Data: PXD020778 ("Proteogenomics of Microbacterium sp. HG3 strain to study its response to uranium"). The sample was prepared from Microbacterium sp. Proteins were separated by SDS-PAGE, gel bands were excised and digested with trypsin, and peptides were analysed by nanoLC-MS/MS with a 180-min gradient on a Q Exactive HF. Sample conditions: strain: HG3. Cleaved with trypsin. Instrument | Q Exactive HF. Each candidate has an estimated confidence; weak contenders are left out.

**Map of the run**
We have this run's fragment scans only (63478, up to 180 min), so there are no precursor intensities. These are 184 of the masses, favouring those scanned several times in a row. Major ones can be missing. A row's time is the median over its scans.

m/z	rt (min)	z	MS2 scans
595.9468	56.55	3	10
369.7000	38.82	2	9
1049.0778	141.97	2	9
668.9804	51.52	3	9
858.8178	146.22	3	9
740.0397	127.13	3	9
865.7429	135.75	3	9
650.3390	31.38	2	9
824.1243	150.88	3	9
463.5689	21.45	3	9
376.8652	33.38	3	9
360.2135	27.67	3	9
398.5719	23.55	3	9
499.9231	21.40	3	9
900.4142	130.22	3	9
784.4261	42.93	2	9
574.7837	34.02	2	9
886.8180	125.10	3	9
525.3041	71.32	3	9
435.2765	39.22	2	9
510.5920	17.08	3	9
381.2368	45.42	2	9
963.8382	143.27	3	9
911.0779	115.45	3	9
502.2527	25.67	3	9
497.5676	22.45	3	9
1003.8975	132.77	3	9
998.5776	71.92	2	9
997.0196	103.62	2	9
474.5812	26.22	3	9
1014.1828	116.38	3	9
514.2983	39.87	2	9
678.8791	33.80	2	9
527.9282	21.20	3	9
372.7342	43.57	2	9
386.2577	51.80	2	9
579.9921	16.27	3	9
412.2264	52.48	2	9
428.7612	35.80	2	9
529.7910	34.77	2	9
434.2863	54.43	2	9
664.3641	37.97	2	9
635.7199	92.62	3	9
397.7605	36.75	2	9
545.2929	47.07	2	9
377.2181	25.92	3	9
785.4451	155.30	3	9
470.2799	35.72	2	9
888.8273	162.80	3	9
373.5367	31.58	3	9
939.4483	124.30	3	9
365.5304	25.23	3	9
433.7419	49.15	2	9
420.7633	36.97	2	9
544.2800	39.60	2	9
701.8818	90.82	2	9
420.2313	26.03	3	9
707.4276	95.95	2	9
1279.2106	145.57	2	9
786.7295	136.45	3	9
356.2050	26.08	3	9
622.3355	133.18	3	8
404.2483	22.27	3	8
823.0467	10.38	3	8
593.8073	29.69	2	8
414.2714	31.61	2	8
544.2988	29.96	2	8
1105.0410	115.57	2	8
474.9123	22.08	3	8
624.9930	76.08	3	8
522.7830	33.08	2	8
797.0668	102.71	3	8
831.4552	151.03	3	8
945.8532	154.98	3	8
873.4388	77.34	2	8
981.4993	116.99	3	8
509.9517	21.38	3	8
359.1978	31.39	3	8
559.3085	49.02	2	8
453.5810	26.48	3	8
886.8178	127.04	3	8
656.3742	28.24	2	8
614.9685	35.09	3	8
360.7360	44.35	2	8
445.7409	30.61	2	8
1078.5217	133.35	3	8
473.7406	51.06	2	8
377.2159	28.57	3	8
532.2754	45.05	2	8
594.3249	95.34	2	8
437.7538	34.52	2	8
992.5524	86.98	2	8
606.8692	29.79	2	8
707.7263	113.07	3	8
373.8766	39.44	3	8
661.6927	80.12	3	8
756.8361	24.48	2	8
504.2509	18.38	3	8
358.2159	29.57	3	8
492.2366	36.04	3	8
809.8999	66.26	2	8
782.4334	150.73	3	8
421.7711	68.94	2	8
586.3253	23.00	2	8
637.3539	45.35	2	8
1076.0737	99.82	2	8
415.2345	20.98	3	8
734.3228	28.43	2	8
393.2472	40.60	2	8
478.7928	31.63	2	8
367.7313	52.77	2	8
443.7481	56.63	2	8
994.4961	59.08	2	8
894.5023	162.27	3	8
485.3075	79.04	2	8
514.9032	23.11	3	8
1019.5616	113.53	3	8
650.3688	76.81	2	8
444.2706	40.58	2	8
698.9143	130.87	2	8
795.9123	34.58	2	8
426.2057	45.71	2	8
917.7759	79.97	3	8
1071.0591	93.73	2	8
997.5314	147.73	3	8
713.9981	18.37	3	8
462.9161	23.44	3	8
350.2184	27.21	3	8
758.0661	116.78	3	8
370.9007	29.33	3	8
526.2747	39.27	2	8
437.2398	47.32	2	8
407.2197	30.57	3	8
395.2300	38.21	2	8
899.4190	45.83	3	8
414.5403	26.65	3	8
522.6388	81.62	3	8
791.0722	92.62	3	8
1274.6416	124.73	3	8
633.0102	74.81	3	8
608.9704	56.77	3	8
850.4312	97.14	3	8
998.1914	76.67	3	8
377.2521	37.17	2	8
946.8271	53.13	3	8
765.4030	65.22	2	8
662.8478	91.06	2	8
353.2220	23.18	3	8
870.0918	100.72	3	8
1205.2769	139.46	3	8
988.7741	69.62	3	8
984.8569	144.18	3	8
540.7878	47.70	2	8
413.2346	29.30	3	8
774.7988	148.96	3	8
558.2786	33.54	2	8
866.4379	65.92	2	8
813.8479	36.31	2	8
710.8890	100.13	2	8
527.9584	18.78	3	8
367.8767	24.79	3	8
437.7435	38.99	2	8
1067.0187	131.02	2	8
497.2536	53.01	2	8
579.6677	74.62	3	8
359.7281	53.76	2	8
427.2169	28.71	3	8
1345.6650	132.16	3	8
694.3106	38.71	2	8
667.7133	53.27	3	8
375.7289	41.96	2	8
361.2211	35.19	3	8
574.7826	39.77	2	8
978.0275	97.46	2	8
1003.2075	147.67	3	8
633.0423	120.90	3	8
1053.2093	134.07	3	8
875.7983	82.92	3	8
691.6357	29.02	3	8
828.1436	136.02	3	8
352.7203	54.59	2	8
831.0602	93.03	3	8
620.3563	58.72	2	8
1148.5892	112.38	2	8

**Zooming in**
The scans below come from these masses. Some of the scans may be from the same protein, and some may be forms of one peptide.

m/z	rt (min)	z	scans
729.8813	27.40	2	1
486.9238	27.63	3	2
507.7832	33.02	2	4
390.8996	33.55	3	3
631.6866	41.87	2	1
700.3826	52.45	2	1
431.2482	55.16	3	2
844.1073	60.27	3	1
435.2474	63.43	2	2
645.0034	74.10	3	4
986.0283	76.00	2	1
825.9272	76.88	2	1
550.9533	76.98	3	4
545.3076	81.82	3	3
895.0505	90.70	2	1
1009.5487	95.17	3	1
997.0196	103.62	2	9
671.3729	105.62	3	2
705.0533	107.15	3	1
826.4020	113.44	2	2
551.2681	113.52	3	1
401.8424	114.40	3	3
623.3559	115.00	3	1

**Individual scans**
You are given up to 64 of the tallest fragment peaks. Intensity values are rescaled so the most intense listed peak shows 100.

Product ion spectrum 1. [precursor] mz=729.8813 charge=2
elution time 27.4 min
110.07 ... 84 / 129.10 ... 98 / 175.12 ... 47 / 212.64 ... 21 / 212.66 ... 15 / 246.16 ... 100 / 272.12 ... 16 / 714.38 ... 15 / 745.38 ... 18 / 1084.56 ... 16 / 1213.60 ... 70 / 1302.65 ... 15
Annotation:
  175.12 y1+ +R
  246.16 y2+ +A
  745.38 y7+
  1302.65 y12+
  714.38 b6+
  1084.56 b10+
  1213.60 b11+ +E
Call: RVEVTEIAGEEAR
Estimated probability: 0.90
Source protein: Methionine ABC transporter ATP-binding protein (metN, A0A4Y4B6M6, Microbacterium maritypicum)

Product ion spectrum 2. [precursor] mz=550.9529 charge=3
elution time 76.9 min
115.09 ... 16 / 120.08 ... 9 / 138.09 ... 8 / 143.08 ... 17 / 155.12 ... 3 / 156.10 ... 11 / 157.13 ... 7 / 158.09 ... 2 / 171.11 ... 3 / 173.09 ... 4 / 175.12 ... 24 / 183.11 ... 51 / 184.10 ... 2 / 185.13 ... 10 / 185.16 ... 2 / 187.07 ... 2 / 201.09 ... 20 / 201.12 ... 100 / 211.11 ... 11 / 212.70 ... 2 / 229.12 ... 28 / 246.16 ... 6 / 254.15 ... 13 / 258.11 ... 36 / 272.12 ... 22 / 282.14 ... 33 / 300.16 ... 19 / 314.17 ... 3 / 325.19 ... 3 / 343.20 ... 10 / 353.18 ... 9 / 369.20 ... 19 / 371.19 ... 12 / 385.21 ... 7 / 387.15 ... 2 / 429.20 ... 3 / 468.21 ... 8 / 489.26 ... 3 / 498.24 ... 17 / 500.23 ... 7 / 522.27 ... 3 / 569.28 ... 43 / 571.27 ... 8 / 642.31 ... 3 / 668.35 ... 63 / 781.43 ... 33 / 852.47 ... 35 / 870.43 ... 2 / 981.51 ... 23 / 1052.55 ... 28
Annotation:
  175.12 y1+ +R
  369.20 y3+ +GH
  498.24 y4+ +E
  569.28 y5+ +A
  668.35 y6+ +V
  781.43 y7+ +I
  852.47 y8+ +A
  981.51 y9+ +E
  1052.55 y10+ +A
  229.12 b2+ +EV
  300.16 b3+ +A
  371.19 b4+ +A
  870.43 b9+
  158.09 y1-NH3+
  211.11 b2-H2O+
  282.14 b3-H2O+
  353.18 b4-H2O+
  468.21 b5-H2O+
  201.12 a2+
  343.20 a4+
  115.09 int AA-CO
  143.08 int AA
  157.13 int IA-CO
  171.11 int VA
  185.13 int IA
  187.07 int AD
  258.11 int AAD
  272.12 int AEA
  314.17 int IAE
  385.21 int IAEA
  429.20 int DIAE
Call: EVAADIAEAIVAEGHR
Estimated probability: 0.99
Source protein: Aminopeptidase P family protein (F6W70_16780, A0AAD3X220, Microbacterium maritypicum)

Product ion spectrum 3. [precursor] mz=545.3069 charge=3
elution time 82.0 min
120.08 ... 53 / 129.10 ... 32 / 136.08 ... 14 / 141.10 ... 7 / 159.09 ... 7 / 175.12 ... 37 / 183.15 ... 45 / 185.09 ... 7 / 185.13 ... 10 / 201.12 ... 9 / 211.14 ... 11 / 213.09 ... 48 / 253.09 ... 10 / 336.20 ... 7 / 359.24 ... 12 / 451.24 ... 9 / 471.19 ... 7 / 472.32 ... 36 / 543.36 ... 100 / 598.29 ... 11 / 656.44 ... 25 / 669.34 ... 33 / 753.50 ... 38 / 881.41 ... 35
Annotation:
  175.12 y1+ +R
  359.24 y3+ +AL
  472.32 y4+ +L
  543.36 y5+ +A
  656.44 y6+ +L
  753.50 y7+ +P
  336.20 b3+ +VVH
  451.24 b4+ +D
  598.29 b5+ +F
  669.34 b6+ +A
  881.41 b8+ +PD
  183.15 int PL-CO
  185.09 int PD-CO
  185.13 int LA
  211.14 int PL
  213.09 int PD
  253.09 int HD
  120.08 imm F
Call: VVHDFAPDPLALALR
Estimated probability: 0.99
Source protein: TetR/AcrR family transcriptional regulator (PWF71_09005, A0AAJ5SJE1, Microbacterium maritypicum)

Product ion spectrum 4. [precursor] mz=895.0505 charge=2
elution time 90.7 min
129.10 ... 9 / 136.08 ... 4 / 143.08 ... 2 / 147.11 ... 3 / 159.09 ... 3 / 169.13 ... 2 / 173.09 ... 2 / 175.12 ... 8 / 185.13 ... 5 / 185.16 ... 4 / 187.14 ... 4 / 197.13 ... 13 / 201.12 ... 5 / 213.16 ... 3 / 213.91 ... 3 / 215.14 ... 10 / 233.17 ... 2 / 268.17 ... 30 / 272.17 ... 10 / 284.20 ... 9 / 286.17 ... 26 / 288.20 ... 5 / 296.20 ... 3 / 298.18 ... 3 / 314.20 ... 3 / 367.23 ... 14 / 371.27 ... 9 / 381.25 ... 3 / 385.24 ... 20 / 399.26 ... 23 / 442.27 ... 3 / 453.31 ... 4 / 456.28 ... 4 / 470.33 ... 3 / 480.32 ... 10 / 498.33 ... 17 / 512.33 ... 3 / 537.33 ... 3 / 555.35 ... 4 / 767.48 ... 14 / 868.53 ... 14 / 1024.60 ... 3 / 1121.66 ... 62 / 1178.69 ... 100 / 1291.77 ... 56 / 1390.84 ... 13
Annotation:
  175.12 y1+ +R
  272.17 y2+ +P
  767.48 y7+
  868.53 y8+ +T
  1024.60 y10+ +GV
  1121.66 y11+ +P
  1178.69 y12+ +G
  1291.77 y13+ +I
  1390.84 y14+ +V
  215.14 b2+ +LT
  286.17 b3+ +A
  399.26 b4+ +L
  498.33 b5+ +V
  197.13 b2-H2O+
  268.17 b3-H2O+
  381.25 b4-H2O+
  480.32 b5-H2O+
  187.14 a2+
  371.27 a4+
  173.09 int TA
  185.13 int AL
  185.16 int LV-CO
  201.12 int VT
  213.16 int LV
  284.20 int ALV
  296.20 int VVP
  298.18 int VTP
  367.23 int VIGP
  385.24 int TALV
Call: LTALVIGPGVTPTVVVPR
Estimated probability: 0.75
Runners-up: LTALVLGPGVTPTVVVPR, probability 0.25
Source protein: Aminopeptidase P family protein (F6W70_16780, A0AAD3X220, Microbacterium maritypicum)

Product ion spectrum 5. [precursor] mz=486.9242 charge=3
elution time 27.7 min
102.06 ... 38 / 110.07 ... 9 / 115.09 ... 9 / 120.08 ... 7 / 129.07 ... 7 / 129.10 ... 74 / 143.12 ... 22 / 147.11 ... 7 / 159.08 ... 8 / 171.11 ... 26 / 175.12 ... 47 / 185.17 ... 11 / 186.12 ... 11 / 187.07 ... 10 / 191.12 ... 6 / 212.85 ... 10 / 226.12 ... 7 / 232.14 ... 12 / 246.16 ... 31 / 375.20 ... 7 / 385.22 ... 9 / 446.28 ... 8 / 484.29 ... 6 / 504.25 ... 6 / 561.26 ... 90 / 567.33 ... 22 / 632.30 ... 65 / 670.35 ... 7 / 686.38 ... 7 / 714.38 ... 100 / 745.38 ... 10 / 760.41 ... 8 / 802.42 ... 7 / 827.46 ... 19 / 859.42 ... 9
Same neutral mass as scan 1, at another charge and at about the same time. Shared peaks include scan 1's b6+, y1+, y2+ and y7+.
Annotation:
  175.12 y1+ +R
  246.16 y2+ +A
  375.20 y3+ +E
  504.25 y4+ +E
  561.26 y5+ +G
  632.30 y6+ +A
  745.38 y7+ +I
  385.22 b3+ +RVE
  484.29 b4+ +V
  714.38 b6+ +TE
  827.46 b7+ +I
  567.33 b5-H2O+
  686.38 a6+
  129.07 int AG
  159.08 int GE-CO
  187.07 int GE
  102.06 imm E
Call: RVEVTEIAGEEAR
Estimated probability: 0.99
Source protein: Methionine ABC transporter ATP-binding protein (metN, A0A4Y4B6M6, Microbacterium maritypicum)

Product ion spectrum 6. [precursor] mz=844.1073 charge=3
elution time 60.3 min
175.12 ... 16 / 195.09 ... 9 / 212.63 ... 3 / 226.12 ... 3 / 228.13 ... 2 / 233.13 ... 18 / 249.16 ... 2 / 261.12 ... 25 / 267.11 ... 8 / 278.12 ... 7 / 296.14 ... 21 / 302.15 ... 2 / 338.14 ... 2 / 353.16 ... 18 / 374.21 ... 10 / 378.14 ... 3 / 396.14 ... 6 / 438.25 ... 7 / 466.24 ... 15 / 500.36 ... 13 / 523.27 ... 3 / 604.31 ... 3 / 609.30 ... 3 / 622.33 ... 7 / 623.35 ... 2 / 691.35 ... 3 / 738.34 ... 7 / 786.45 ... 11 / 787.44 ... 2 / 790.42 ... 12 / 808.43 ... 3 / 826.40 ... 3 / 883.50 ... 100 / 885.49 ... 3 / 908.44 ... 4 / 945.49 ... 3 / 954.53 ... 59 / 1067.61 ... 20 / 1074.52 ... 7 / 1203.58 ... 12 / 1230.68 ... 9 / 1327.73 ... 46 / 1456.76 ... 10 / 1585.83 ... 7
Annotation:
  175.12 y1+ +R
  500.36 y4+ +LVL
  786.45 y7+ +GND
  883.50 y8+ +P
  954.53 y9+ +A
  1067.61 y10+ +I
  1230.68 y11+ +Y
  1327.73 y12+ +P
  1456.76 y13+ +E
  1585.83 y14+ +E
  296.14 b3+ +TGH
  353.16 b4+ +G
  466.24 b5+ +I
  523.27 b6+ +G
  622.33 b7+ +V
  808.43 b9+ +SV
  945.49 b10+ +H
  1203.58 b12+ +EE
  278.12 b3-H2O+
  691.35 b8-H2O+
  790.42 b9-H2O+
  438.25 a5+
  195.09 int GH
  226.12 int APG
  228.13 int GIG
  233.13 int PY-CO
  261.12 int PY
  267.11 int HE
  374.21 int PYI
Call: TGHGIGVSVHEEPYIAPGNDLVLR
Estimated probability: 0.99
Source protein: Aminopeptidase P family protein (F6W70_16780, A0AAD3X220, Microbacterium maritypicum)

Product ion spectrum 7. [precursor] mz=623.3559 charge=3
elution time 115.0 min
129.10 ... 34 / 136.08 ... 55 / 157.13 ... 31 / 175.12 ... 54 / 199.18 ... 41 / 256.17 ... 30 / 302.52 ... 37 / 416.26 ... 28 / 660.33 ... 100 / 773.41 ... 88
Annotation:
  175.12 y1+ +R
  416.26 y4+ +GLA
  660.33 y6+ +DE
  773.41 y7+ +L
  256.17 b3+ +AAL
Call: AALAAGLITDVVLDEGLAR
Estimated probability: 0.90
Source protein: Sugar-binding transcriptional regulator (NMQ05_09695, A0ACD4B1F1, Microbacterium maritypicum)

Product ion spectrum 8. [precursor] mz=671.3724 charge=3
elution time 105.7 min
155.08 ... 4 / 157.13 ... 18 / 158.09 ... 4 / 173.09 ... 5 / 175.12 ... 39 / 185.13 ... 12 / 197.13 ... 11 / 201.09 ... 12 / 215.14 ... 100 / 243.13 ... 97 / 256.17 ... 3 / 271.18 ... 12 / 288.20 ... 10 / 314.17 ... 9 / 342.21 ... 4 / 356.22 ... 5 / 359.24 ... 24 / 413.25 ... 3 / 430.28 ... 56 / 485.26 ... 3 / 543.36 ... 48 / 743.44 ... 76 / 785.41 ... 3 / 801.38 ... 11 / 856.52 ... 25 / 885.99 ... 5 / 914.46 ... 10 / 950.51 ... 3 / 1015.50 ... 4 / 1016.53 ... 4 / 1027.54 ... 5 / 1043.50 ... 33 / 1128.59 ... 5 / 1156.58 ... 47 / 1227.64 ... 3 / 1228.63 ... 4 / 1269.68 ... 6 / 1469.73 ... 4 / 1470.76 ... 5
Annotation:
  175.12 y1+ +R
  288.20 y2+ +L
  359.24 y3+ +A
  430.28 y4+ +A
  543.36 y5+ +I
  743.44 y7+ +AE
  856.52 y8+ +L
  243.13 b2+ +IE
  356.22 b3+ +L
  485.26 b4+ +E
  1043.50 b9+
  1156.58 b10+ +L
  158.09 y1-NH3+
  271.18 y2-NH3+
  342.21 y3-NH3+
  413.25 y4-NH3+
  215.14 a2+
  1015.50 a9+
  1128.59 a10+
  157.13 int AL-CO
  173.09 int AE-CO
  185.13 int AL
  201.09 int AE
  256.17 int IAA
  314.17 int LAE
Call: IELESERDALLAEIAALR
Estimated probability: 0.99

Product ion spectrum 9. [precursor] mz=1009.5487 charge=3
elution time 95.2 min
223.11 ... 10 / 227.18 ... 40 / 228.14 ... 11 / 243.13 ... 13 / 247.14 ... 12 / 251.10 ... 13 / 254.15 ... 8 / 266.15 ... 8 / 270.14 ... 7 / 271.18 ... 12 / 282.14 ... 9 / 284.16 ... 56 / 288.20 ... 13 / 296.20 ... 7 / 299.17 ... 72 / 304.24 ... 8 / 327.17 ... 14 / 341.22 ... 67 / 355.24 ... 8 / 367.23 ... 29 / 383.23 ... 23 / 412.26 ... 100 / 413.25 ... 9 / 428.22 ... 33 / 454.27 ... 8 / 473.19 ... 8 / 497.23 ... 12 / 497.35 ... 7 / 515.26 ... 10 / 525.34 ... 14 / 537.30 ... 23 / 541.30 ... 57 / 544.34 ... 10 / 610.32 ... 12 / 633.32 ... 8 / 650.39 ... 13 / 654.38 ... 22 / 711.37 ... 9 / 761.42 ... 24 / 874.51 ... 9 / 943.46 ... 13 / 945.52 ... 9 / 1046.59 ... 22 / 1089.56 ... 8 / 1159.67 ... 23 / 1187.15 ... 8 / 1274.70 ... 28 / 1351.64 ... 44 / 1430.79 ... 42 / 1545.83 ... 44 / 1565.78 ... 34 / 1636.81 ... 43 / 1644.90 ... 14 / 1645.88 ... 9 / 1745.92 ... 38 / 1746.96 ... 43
Annotation:
  288.20 y2+ +LR
  633.32 y5+ +ESE
  761.42 y6+ +K
  874.51 y7+ +L
  945.52 y8+ +A
  1046.59 y9+ +T
  1159.67 y10+ +I
  1274.70 y11+ +D
  1430.79 y13+ +GV
  1545.83 y14+ +D
  1644.90 y15+ +V
  1745.92 y16+ +T
  1187.15 y23++
  227.18 b2+ +LI
  341.22 b3+ +N
  412.26 b4+ +A
  525.34 b5+ +L
  654.38 b6+ +E
  271.18 y2-NH3+
  497.35 a5+
  228.14 int IN
  243.13 int LE
  299.17 int INA
  428.22 int NALE
Call: LINALEPATSGTITVDGVDITALKESELR
Estimated probability: 0.99
Source protein: Methionine ABC transporter ATP-binding protein (metN, A0A4Y4B6M6, Microbacterium maritypicum)

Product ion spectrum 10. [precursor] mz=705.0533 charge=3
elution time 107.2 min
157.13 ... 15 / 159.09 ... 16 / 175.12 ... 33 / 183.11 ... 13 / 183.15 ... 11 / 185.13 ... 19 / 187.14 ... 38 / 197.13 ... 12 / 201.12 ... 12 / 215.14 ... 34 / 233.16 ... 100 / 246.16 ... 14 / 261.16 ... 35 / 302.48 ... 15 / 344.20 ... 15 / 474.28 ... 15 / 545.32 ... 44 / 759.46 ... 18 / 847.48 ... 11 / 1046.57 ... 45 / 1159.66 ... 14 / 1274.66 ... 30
Annotation:
  175.12 y1+ +R
  474.28 y3+ +WL
  545.32 y4+ +A
  759.46 y6+ +TL
  1046.57 y9+ +GTE
  1159.66 y10+ +L
  1274.66 y11+ +D
  261.16 b2+ +FL
  344.20 b3-H2O+
  233.16 a2+
  157.13 int LA-CO
  185.13 int LA
  187.14 int LT-CO
  197.13 int LT-H2O
  215.14 int LT
  159.09 imm W
Call: FLTLVGAHDLGTETLAWLR
Estimated probability: 0.90
Source protein: ABC transporter ATP-binding protein (PWF71_03725, A0AAJ5VCL7, Microbacterium maritypicum)

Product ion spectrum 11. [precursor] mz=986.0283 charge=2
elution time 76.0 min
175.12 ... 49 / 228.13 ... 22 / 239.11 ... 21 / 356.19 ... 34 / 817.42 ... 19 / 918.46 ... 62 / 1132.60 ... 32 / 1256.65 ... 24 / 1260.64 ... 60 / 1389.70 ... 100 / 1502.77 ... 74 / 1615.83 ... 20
Annotation:
  175.12 y1+ +R
  817.42 y7+
  918.46 y8+ +T
  1132.60 y10+ +TL
  1260.64 y11+ +Q
  1389.70 y12+ +E
  1502.77 y13+ +L
  228.13 b2+ +VQ
  356.19 b3+ +Q
Call: VQQLLEQTLTQANSEIR
Estimated probability: 0.99

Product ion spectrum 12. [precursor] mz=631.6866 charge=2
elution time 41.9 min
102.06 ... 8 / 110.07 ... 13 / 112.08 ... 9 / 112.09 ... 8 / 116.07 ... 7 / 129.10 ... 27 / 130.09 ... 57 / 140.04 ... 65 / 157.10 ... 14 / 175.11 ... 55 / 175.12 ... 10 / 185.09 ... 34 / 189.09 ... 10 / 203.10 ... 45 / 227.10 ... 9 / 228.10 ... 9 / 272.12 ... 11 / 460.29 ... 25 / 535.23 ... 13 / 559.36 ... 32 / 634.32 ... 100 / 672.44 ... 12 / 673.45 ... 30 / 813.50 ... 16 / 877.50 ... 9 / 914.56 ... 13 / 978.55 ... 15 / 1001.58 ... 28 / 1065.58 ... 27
Annotation: none
Call: not identified

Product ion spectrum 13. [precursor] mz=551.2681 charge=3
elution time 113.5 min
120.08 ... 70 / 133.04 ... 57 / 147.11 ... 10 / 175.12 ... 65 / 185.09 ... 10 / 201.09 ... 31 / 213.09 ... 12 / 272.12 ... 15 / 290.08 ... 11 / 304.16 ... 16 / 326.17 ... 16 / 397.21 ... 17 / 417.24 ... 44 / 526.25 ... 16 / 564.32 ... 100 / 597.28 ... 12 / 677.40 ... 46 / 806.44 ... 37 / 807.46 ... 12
Annotation:
  175.12 y1+ +R
  304.16 y2+ +E
  417.24 y3+ +L
  564.32 y4+ +F
  677.40 y5+ +L
  806.44 y6+ +E
  213.09 b2-H2O+
  326.17 b3-H2O+
  397.21 b4-H2O+
  526.25 b5-H2O+
  597.28 b6-H2O+
  201.09 int AE
  272.12 int AEA
  290.08 int C(+57.02)E
  120.08 imm F
  133.04 imm C(cam)
Call: ETLAEAAC(+57.02)ELFLER
Estimated probability: 0.90
Source protein: TetR/AcrR family transcriptional regulator (PWF71_09005, A0AAJ5SJE1, Microbacterium maritypicum)

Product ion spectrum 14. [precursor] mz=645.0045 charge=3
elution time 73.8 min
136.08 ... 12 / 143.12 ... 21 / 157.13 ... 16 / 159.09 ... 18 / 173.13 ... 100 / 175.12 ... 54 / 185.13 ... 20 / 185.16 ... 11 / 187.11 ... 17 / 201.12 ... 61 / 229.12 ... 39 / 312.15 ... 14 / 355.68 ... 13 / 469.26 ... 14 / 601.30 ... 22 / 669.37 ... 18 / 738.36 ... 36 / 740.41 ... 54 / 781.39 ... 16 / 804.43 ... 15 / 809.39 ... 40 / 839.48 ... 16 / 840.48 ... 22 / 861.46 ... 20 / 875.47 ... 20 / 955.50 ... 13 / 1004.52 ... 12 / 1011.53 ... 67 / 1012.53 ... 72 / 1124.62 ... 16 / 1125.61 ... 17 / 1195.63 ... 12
Annotation:
  175.12 y1+ +R
  469.26 y3+ +FF
  669.37 y5+ +TV
  740.41 y6+ +A
  839.48 y7+ +V
  1011.53 y9+ +GD
  1124.62 y10+ +I
  201.12 b2+ +SL
  601.30 b5+ +RED
  738.36 b6+ +H
  809.39 b7+ +A
  173.13 a2+
  781.39 a7+
  157.13 int AI-CO
  185.13 int AI
  1012.53 y9+ isotope
Call: SLREDHAIGDVATVFFR
Estimated probability: 0.99
Source protein: Sugar-binding transcriptional regulator (NMQ05_09695, A0ACD4B1F1, Microbacterium maritypicum)

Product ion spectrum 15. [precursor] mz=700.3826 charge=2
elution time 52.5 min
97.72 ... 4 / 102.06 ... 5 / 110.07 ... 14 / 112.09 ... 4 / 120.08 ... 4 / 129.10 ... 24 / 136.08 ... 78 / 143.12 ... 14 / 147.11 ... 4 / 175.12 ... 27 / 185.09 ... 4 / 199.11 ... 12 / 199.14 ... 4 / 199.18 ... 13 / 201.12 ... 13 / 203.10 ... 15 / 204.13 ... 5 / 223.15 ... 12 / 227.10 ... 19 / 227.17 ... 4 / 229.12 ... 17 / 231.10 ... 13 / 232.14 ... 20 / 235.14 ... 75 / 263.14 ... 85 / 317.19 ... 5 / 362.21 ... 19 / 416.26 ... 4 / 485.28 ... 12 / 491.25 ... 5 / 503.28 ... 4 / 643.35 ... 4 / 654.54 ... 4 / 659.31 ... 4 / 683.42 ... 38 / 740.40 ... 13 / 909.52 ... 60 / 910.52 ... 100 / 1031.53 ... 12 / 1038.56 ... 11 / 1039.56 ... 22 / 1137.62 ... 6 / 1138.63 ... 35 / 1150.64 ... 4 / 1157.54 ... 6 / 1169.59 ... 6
Annotation:
  175.12 y1+ +R
  317.19 y3+ +AA
  416.26 y4+ +V
  683.42 y7+ +PGI
  909.52 y9+ +PE
  1038.56 y10+ +E
  1137.62 y11+ +V
  263.14 b2+ +YV
  362.21 b3+ +V
  491.25 b4+ +E
  235.14 a2+
  199.11 int EP-CO
  199.14 int VV
  201.12 int VE-CO
  227.10 int EP
  229.12 int VE
  102.06 imm E
  112.09 imm R-NH3
  136.08 imm Y
Call: YVVEPEPGIVAAR
Estimated probability: 0.99

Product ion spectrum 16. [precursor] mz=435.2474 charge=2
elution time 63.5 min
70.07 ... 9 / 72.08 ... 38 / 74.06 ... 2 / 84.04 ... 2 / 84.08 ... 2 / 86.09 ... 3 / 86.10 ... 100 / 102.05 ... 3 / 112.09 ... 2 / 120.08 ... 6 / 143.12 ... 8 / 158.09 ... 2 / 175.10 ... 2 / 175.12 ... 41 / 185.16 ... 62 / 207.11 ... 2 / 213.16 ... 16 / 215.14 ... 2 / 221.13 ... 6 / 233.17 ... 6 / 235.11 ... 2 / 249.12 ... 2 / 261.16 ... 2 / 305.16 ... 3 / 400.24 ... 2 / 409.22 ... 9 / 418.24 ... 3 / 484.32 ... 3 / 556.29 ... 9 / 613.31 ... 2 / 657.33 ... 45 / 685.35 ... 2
Annotation:
  175.12 y1+ +R
  409.22 y3+ +SF
  556.29 y4+ +F
  657.33 y5+ +T
  213.16 b2+ +LV
  158.09 y1-NH3+
  305.16 y2-NH3+
  185.16 a2+
  207.11 int FS-CO
  221.13 int TF-CO
  235.11 int FS
  249.12 int TF
  72.08 imm V
  74.06 imm T
  86.10 imm L/I
  112.09 imm R-NH3
  120.08 imm F
Call: LVTFSFR
Estimated probability: 0.98
Source protein: Methionine ABC transporter ATP-binding protein (metN, A0A4Y4B6M6, Microbacterium maritypicum)

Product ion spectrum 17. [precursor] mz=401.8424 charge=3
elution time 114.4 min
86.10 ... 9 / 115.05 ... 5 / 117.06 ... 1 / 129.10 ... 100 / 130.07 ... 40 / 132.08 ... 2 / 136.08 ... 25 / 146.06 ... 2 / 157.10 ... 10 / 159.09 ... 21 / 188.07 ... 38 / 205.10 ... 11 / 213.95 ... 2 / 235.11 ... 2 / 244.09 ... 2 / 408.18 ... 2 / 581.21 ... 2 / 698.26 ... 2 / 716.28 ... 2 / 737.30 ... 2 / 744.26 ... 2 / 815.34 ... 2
Annotation: none
Call: unidentified

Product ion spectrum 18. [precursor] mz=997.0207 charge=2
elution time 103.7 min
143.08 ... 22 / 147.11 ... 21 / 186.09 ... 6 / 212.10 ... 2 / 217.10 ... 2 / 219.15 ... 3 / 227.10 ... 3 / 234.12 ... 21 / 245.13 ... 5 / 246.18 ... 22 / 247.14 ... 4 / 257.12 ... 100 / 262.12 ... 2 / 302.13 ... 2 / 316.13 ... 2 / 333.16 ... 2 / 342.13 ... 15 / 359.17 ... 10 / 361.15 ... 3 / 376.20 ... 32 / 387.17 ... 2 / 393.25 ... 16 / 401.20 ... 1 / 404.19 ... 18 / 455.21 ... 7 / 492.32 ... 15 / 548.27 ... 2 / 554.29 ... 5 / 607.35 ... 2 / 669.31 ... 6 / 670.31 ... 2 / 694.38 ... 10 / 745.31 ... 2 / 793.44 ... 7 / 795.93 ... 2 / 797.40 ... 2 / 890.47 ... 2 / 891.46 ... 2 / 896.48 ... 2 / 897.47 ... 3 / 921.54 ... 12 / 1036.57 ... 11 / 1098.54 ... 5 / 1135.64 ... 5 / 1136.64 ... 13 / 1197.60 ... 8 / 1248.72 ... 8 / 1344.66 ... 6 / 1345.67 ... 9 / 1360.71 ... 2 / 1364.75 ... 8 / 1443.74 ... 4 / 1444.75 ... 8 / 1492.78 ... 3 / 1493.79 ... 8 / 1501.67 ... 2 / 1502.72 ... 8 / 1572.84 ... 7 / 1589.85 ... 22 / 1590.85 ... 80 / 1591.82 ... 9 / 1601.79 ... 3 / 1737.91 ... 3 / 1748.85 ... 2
Annotation:
  147.11 y1+ +K
  246.18 y2+ +V
  393.25 y3+ +F
  492.32 y4+ +V
  607.35 y5+ +D
  694.38 y6+ +S
  793.44 y7+ +V
  921.54 y8+ +K
  1036.57 y9+ +D
  1135.64 y10+ +V
  1248.72 y11+ +L
  1492.78 y13+ +ED
  1589.85 y14+ +P
  143.08 b2+ +AA
  257.12 b3+ +N
  404.19 b4+ +F
  376.20 a4+
  186.09 int AN
  219.15 int VF-CO
  227.10 int PE
  234.12 int NF-CO
  245.13 int FP
  247.14 int VF
  262.12 int NF
  302.13 int VSD
  333.16 int ANF
  342.13 int PED
  359.17 int NFP
  455.21 int PEDL
  554.29 int PEDLV
  669.31 int PEDLVD
Call: AANFPEDLVDKVSDVFVK
Estimated probability: 0.99

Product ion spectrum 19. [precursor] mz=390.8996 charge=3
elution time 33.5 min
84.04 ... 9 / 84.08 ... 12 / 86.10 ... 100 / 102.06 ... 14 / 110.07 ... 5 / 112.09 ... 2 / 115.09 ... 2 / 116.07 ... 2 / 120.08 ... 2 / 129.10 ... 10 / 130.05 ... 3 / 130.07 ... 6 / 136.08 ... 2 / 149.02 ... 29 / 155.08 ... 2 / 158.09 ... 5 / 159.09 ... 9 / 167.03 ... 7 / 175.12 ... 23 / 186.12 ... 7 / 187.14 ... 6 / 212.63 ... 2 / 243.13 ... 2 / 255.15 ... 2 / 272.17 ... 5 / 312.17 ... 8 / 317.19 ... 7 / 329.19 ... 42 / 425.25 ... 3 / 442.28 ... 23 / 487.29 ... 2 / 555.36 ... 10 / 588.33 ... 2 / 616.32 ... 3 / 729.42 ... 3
Annotation:
  175.12 y1+ +R
  272.17 y2+ +P
  329.19 y3+ +G
  442.28 y4+ +L
  555.36 y5+ +L
  186.12 b2+ +GK
  487.29 b5+ +TSI
  616.32 b6+ +E
  729.42 b7+ +L
  158.09 y1-NH3+
  255.15 y2-NH3+
  312.17 y3-NH3+
  425.25 y4-NH3+
  588.33 a6+
  155.08 int GP
  243.13 int IE
  84.04 imm E-H2O
  84.08 imm K-NH3
  86.10 imm L/I
  102.06 imm E
  112.09 imm R-NH3
Call: GKTSIELLGPR
Estimated probability: 0.99

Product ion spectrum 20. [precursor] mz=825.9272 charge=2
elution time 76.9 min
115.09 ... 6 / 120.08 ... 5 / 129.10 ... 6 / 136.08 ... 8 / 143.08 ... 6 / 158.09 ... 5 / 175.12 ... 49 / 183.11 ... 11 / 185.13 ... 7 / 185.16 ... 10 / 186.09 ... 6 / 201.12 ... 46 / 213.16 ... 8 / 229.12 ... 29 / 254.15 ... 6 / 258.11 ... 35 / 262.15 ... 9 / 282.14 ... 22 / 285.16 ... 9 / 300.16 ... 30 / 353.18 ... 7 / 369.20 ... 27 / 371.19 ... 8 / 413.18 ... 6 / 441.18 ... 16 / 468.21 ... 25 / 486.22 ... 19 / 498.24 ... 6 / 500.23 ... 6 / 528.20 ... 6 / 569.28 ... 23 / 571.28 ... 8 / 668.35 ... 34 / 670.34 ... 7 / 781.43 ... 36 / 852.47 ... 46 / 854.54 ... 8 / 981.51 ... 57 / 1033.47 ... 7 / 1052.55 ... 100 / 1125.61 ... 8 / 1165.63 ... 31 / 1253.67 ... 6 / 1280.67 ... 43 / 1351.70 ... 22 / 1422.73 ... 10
Same neutral mass as scan 2, at another charge and at about the same time. Recurring here: scan 2's y3+, y4+, y5+, y6+, y7+, y8+, y9+ and y10+.
Annotation:
  175.12 y1+ +R
  369.20 y3+ +GH
  498.24 y4+ +E
  569.28 y5+ +A
  668.35 y6+ +V
  781.43 y7+ +I
  852.47 y8+ +A
  981.51 y9+ +E
  1052.55 y10+ +A
  1165.63 y11+ +I
  1280.67 y12+ +D
  1351.70 y13+ +A
  1422.73 y14+ +A
  229.12 b2+ +EV
  300.16 b3+ +A
  371.19 b4+ +A
  486.22 b5+ +D
  670.34 b7+ +IA
  158.09 y1-NH3+
  282.14 b3-H2O+
  353.18 b4-H2O+
  468.21 b5-H2O+
  201.12 a2+
  115.09 int AA-CO
  143.08 int AA
  185.13 int IA
  185.16 int IV-CO
  213.16 int IV
  258.11 int AAD
Call: EVAADIAEAIVAEGHR
Estimated probability: 0.99
Source protein: Aminopeptidase P family protein (F6W70_16780, A0AAD3X220, Microbacterium maritypicum)

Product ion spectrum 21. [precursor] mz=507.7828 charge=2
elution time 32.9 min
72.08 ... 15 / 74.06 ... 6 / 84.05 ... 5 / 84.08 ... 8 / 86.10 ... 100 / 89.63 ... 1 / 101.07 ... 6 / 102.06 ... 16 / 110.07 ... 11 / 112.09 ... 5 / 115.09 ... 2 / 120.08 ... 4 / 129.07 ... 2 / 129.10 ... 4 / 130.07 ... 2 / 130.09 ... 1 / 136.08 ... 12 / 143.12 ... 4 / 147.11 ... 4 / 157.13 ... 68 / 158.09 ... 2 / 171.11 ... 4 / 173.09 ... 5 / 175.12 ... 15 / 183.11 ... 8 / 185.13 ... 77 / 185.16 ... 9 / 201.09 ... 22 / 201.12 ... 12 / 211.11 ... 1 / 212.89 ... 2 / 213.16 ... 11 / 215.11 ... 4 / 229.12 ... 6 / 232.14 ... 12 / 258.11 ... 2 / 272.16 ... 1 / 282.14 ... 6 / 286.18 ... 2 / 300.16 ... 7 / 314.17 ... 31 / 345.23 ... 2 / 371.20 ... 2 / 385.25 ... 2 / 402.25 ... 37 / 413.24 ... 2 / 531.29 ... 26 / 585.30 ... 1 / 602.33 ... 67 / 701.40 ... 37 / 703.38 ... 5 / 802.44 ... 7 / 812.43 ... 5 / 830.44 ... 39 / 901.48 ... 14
Annotation:
  175.12 y1+ +R
  232.14 y2+ +G
  345.23 y3+ +I
  402.25 y4+ +G
  531.29 y5+ +E
  602.33 y6+ +A
  701.40 y7+ +V
  830.44 y8+ +E
  901.48 y9+ +A
  185.13 b2+ +LA
  314.17 b3+ +E
  413.24 b4+ +V
  158.09 y1-NH3+
  215.11 y2-NH3+
  585.30 y6-NH3+
  812.43 y8-H2O+
  157.13 a2+
  286.18 a3+
  385.25 a4+
  143.12 int VA-CO
  171.11 int VA
  173.09 int AE-CO
  201.09 int AE
  201.12 int EV-CO
  211.11 int EV-H2O
  229.12 int EV
  258.11 int AEG
  282.14 int AEV-H2O
  300.16 int AEV
  371.20 int AEVA
  72.08 imm V
  84.05 imm E-H2O
  86.10 imm L/I
  102.06 imm E
  112.09 imm R-NH3
Call: LAEVAEGIGR
Estimated probability: 0.99

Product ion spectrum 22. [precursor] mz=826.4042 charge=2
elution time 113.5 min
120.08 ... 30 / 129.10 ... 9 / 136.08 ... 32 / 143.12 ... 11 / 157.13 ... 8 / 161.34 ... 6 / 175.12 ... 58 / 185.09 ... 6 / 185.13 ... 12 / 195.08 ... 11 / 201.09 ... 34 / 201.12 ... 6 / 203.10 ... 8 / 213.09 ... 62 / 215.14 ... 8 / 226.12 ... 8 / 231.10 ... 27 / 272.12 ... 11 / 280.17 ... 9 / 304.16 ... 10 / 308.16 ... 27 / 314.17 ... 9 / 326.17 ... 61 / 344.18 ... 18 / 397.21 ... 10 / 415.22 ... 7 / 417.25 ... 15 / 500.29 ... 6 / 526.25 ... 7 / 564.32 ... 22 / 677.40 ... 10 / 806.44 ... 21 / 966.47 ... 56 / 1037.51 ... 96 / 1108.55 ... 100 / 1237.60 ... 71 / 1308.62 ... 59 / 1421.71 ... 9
The same neutral mass as scan 13, at another charge and at about the same time. Recurring here: that scan's y1+, y2+, y3+, y4+, y5+ and y6+.
Annotation:
  175.12 y1+ +R
  304.16 y2+ +E
  417.25 y3+ +L
  564.32 y4+ +F
  677.40 y5+ +L
  806.44 y6+ +E
  966.47 y7+ +C(+57.02)
  1037.51 y8+ +A
  1108.55 y9+ +A
  1237.60 y10+ +E
  1308.62 y11+ +A
  1421.71 y12+ +L
  231.10 b2+ +ET
  344.18 b3+ +L
  415.22 b4+ +A
  213.09 b2-H2O+
  326.17 b3-H2O+
  397.21 b4-H2O+
  526.25 b5-H2O+
  203.10 a2+
  157.13 int LA-CO
  185.13 int LA
  201.09 int AE
  215.14 int TL
  272.12 int AEA
  314.17 int LAE
  120.08 imm F
Call: ETLAEAAC(+57.02)ELFLER
Estimated probability: 0.99
Source protein: TetR/AcrR family transcriptional regulator (PWF71_09005, A0AAJ5SJE1, Microbacterium maritypicum)

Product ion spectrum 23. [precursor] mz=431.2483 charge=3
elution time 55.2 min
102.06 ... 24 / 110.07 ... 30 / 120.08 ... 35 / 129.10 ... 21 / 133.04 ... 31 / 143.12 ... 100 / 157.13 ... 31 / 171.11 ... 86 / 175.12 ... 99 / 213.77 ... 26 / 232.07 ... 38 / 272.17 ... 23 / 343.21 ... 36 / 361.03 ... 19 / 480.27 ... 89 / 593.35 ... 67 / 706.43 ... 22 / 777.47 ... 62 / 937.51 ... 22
Annotation:
  175.12 y1+ +R
  272.17 y2+ +P
  343.21 y3+ +A
  480.27 y4+ +H
  593.35 y5+ +I
  706.43 y6+ +L
  777.47 y7+ +A
  937.51 y8+ +C(+57.02)
  171.11 b2+ +IG
  143.12 a2+
  232.07 int AC(+57.02)
  110.07 imm H
  133.04 imm C(cam)
Call: IGLAC(+57.02)ALIHAPR
Estimated probability: 0.99
Source protein: ABC transporter ATP-binding protein (PWF71_03725, A0AAJ5VCL7, Microbacterium maritypicum)

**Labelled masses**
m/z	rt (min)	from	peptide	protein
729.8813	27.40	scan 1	RVEVTEIAGEEAR	metN
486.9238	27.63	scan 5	RVEVTEIAGEEAR	metN
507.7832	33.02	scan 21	LAEVAEGIGR	-
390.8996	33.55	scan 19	GKTSIELLGPR	-
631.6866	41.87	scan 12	unknown	-
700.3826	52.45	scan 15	YVVEPEPGIVAAR	-
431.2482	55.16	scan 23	IGLAC(+57.02)ALIHAPR	ABC transporter ATP-binding protein (A0AAJ5VCL7)
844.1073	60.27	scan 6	TGHGIGVSVHEEPYIAPGNDLVLR	Aminopeptidase P family protein (A0AAD3X220)
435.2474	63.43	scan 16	LVTFSFR	metN
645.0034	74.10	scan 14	SLREDHAIGDVATVFFR	Sugar-binding transcriptional regulator (A0ACD4B1F1)
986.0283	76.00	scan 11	VQQLLEQTLTQANSEIR	-
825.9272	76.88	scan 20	EVAADIAEAIVAEGHR	Aminopeptidase P family protein (A0AAD3X220)
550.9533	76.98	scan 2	EVAADIAEAIVAEGHR	Aminopeptidase P family protein (A0AAD3X220)
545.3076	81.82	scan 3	VVHDFAPDPLALALR	TetR/AcrR family transcriptional regulator (A0AAJ5SJE1)
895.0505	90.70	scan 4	LTALVIGPGVTPTVVVPR (I or L uncertain)	Aminopeptidase P family protein (A0AAD3X220)
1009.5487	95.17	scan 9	LINALEPATSGTITVDGVDITALKESELR	metN
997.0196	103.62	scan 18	AANFPEDLVDKVSDVFVK	-
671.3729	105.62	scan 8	IELESERDALLAEIAALR	-
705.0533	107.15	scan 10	FLTLVGAHDLGTETLAWLR	ABC transporter ATP-binding protein (A0AAJ5VCL7)
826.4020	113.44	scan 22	ETLAEAAC(+57.02)ELFLER	TetR/AcrR family transcriptional regulator (A0AAJ5SJE1)
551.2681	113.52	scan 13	ETLAEAAC(+57.02)ELFLER	TetR/AcrR family transcriptional regulator (A0AAJ5SJE1)
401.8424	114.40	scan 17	unknown	-
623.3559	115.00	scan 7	AALAAGLITDVVLDEGLAR	Sugar-binding transcriptional regulator (A0ACD4B1F1)

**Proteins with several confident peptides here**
- Scans 1, 5, 9 and 16: 3 peptides of Methionine ABC transporter ATP-binding protein (metN, A0A4Y4B6M6, Microbacterium maritypicum). These scans cover residues 55-83, 270-276 and 335-347 of its 347 residues.
- Scans 2, 4, 6 and 20: 3 peptides of Aminopeptidase P family protein (F6W70_16780, A0AAD3X220, Microbacterium maritypicum). These scans cover residues 52-69, 180-195 and 303-326 of its 374 residues.
- Scans 3, 13 and 22: 2 peptides of TetR/AcrR family transcriptional regulator (PWF71_09005, A0AAJ5SJE1, Microbacterium maritypicum). These scans cover residues 16-29 and 95-109 of its 194 residues.
- Scans 7 and 14: 2 peptides of Sugar-binding transcriptional regulator (NMQ05_09695, A0ACD4B1F1, Microbacterium maritypicum). These scans cover residues 241-257 and 300-318 of its 323 residues.
- Scans 10 and 23: 2 peptides of ABC transporter ATP-binding protein (PWF71_03725, A0AAJ5VCL7, Microbacterium maritypicum). These scans cover residues 150-161 and 238-256 of its 258 residues.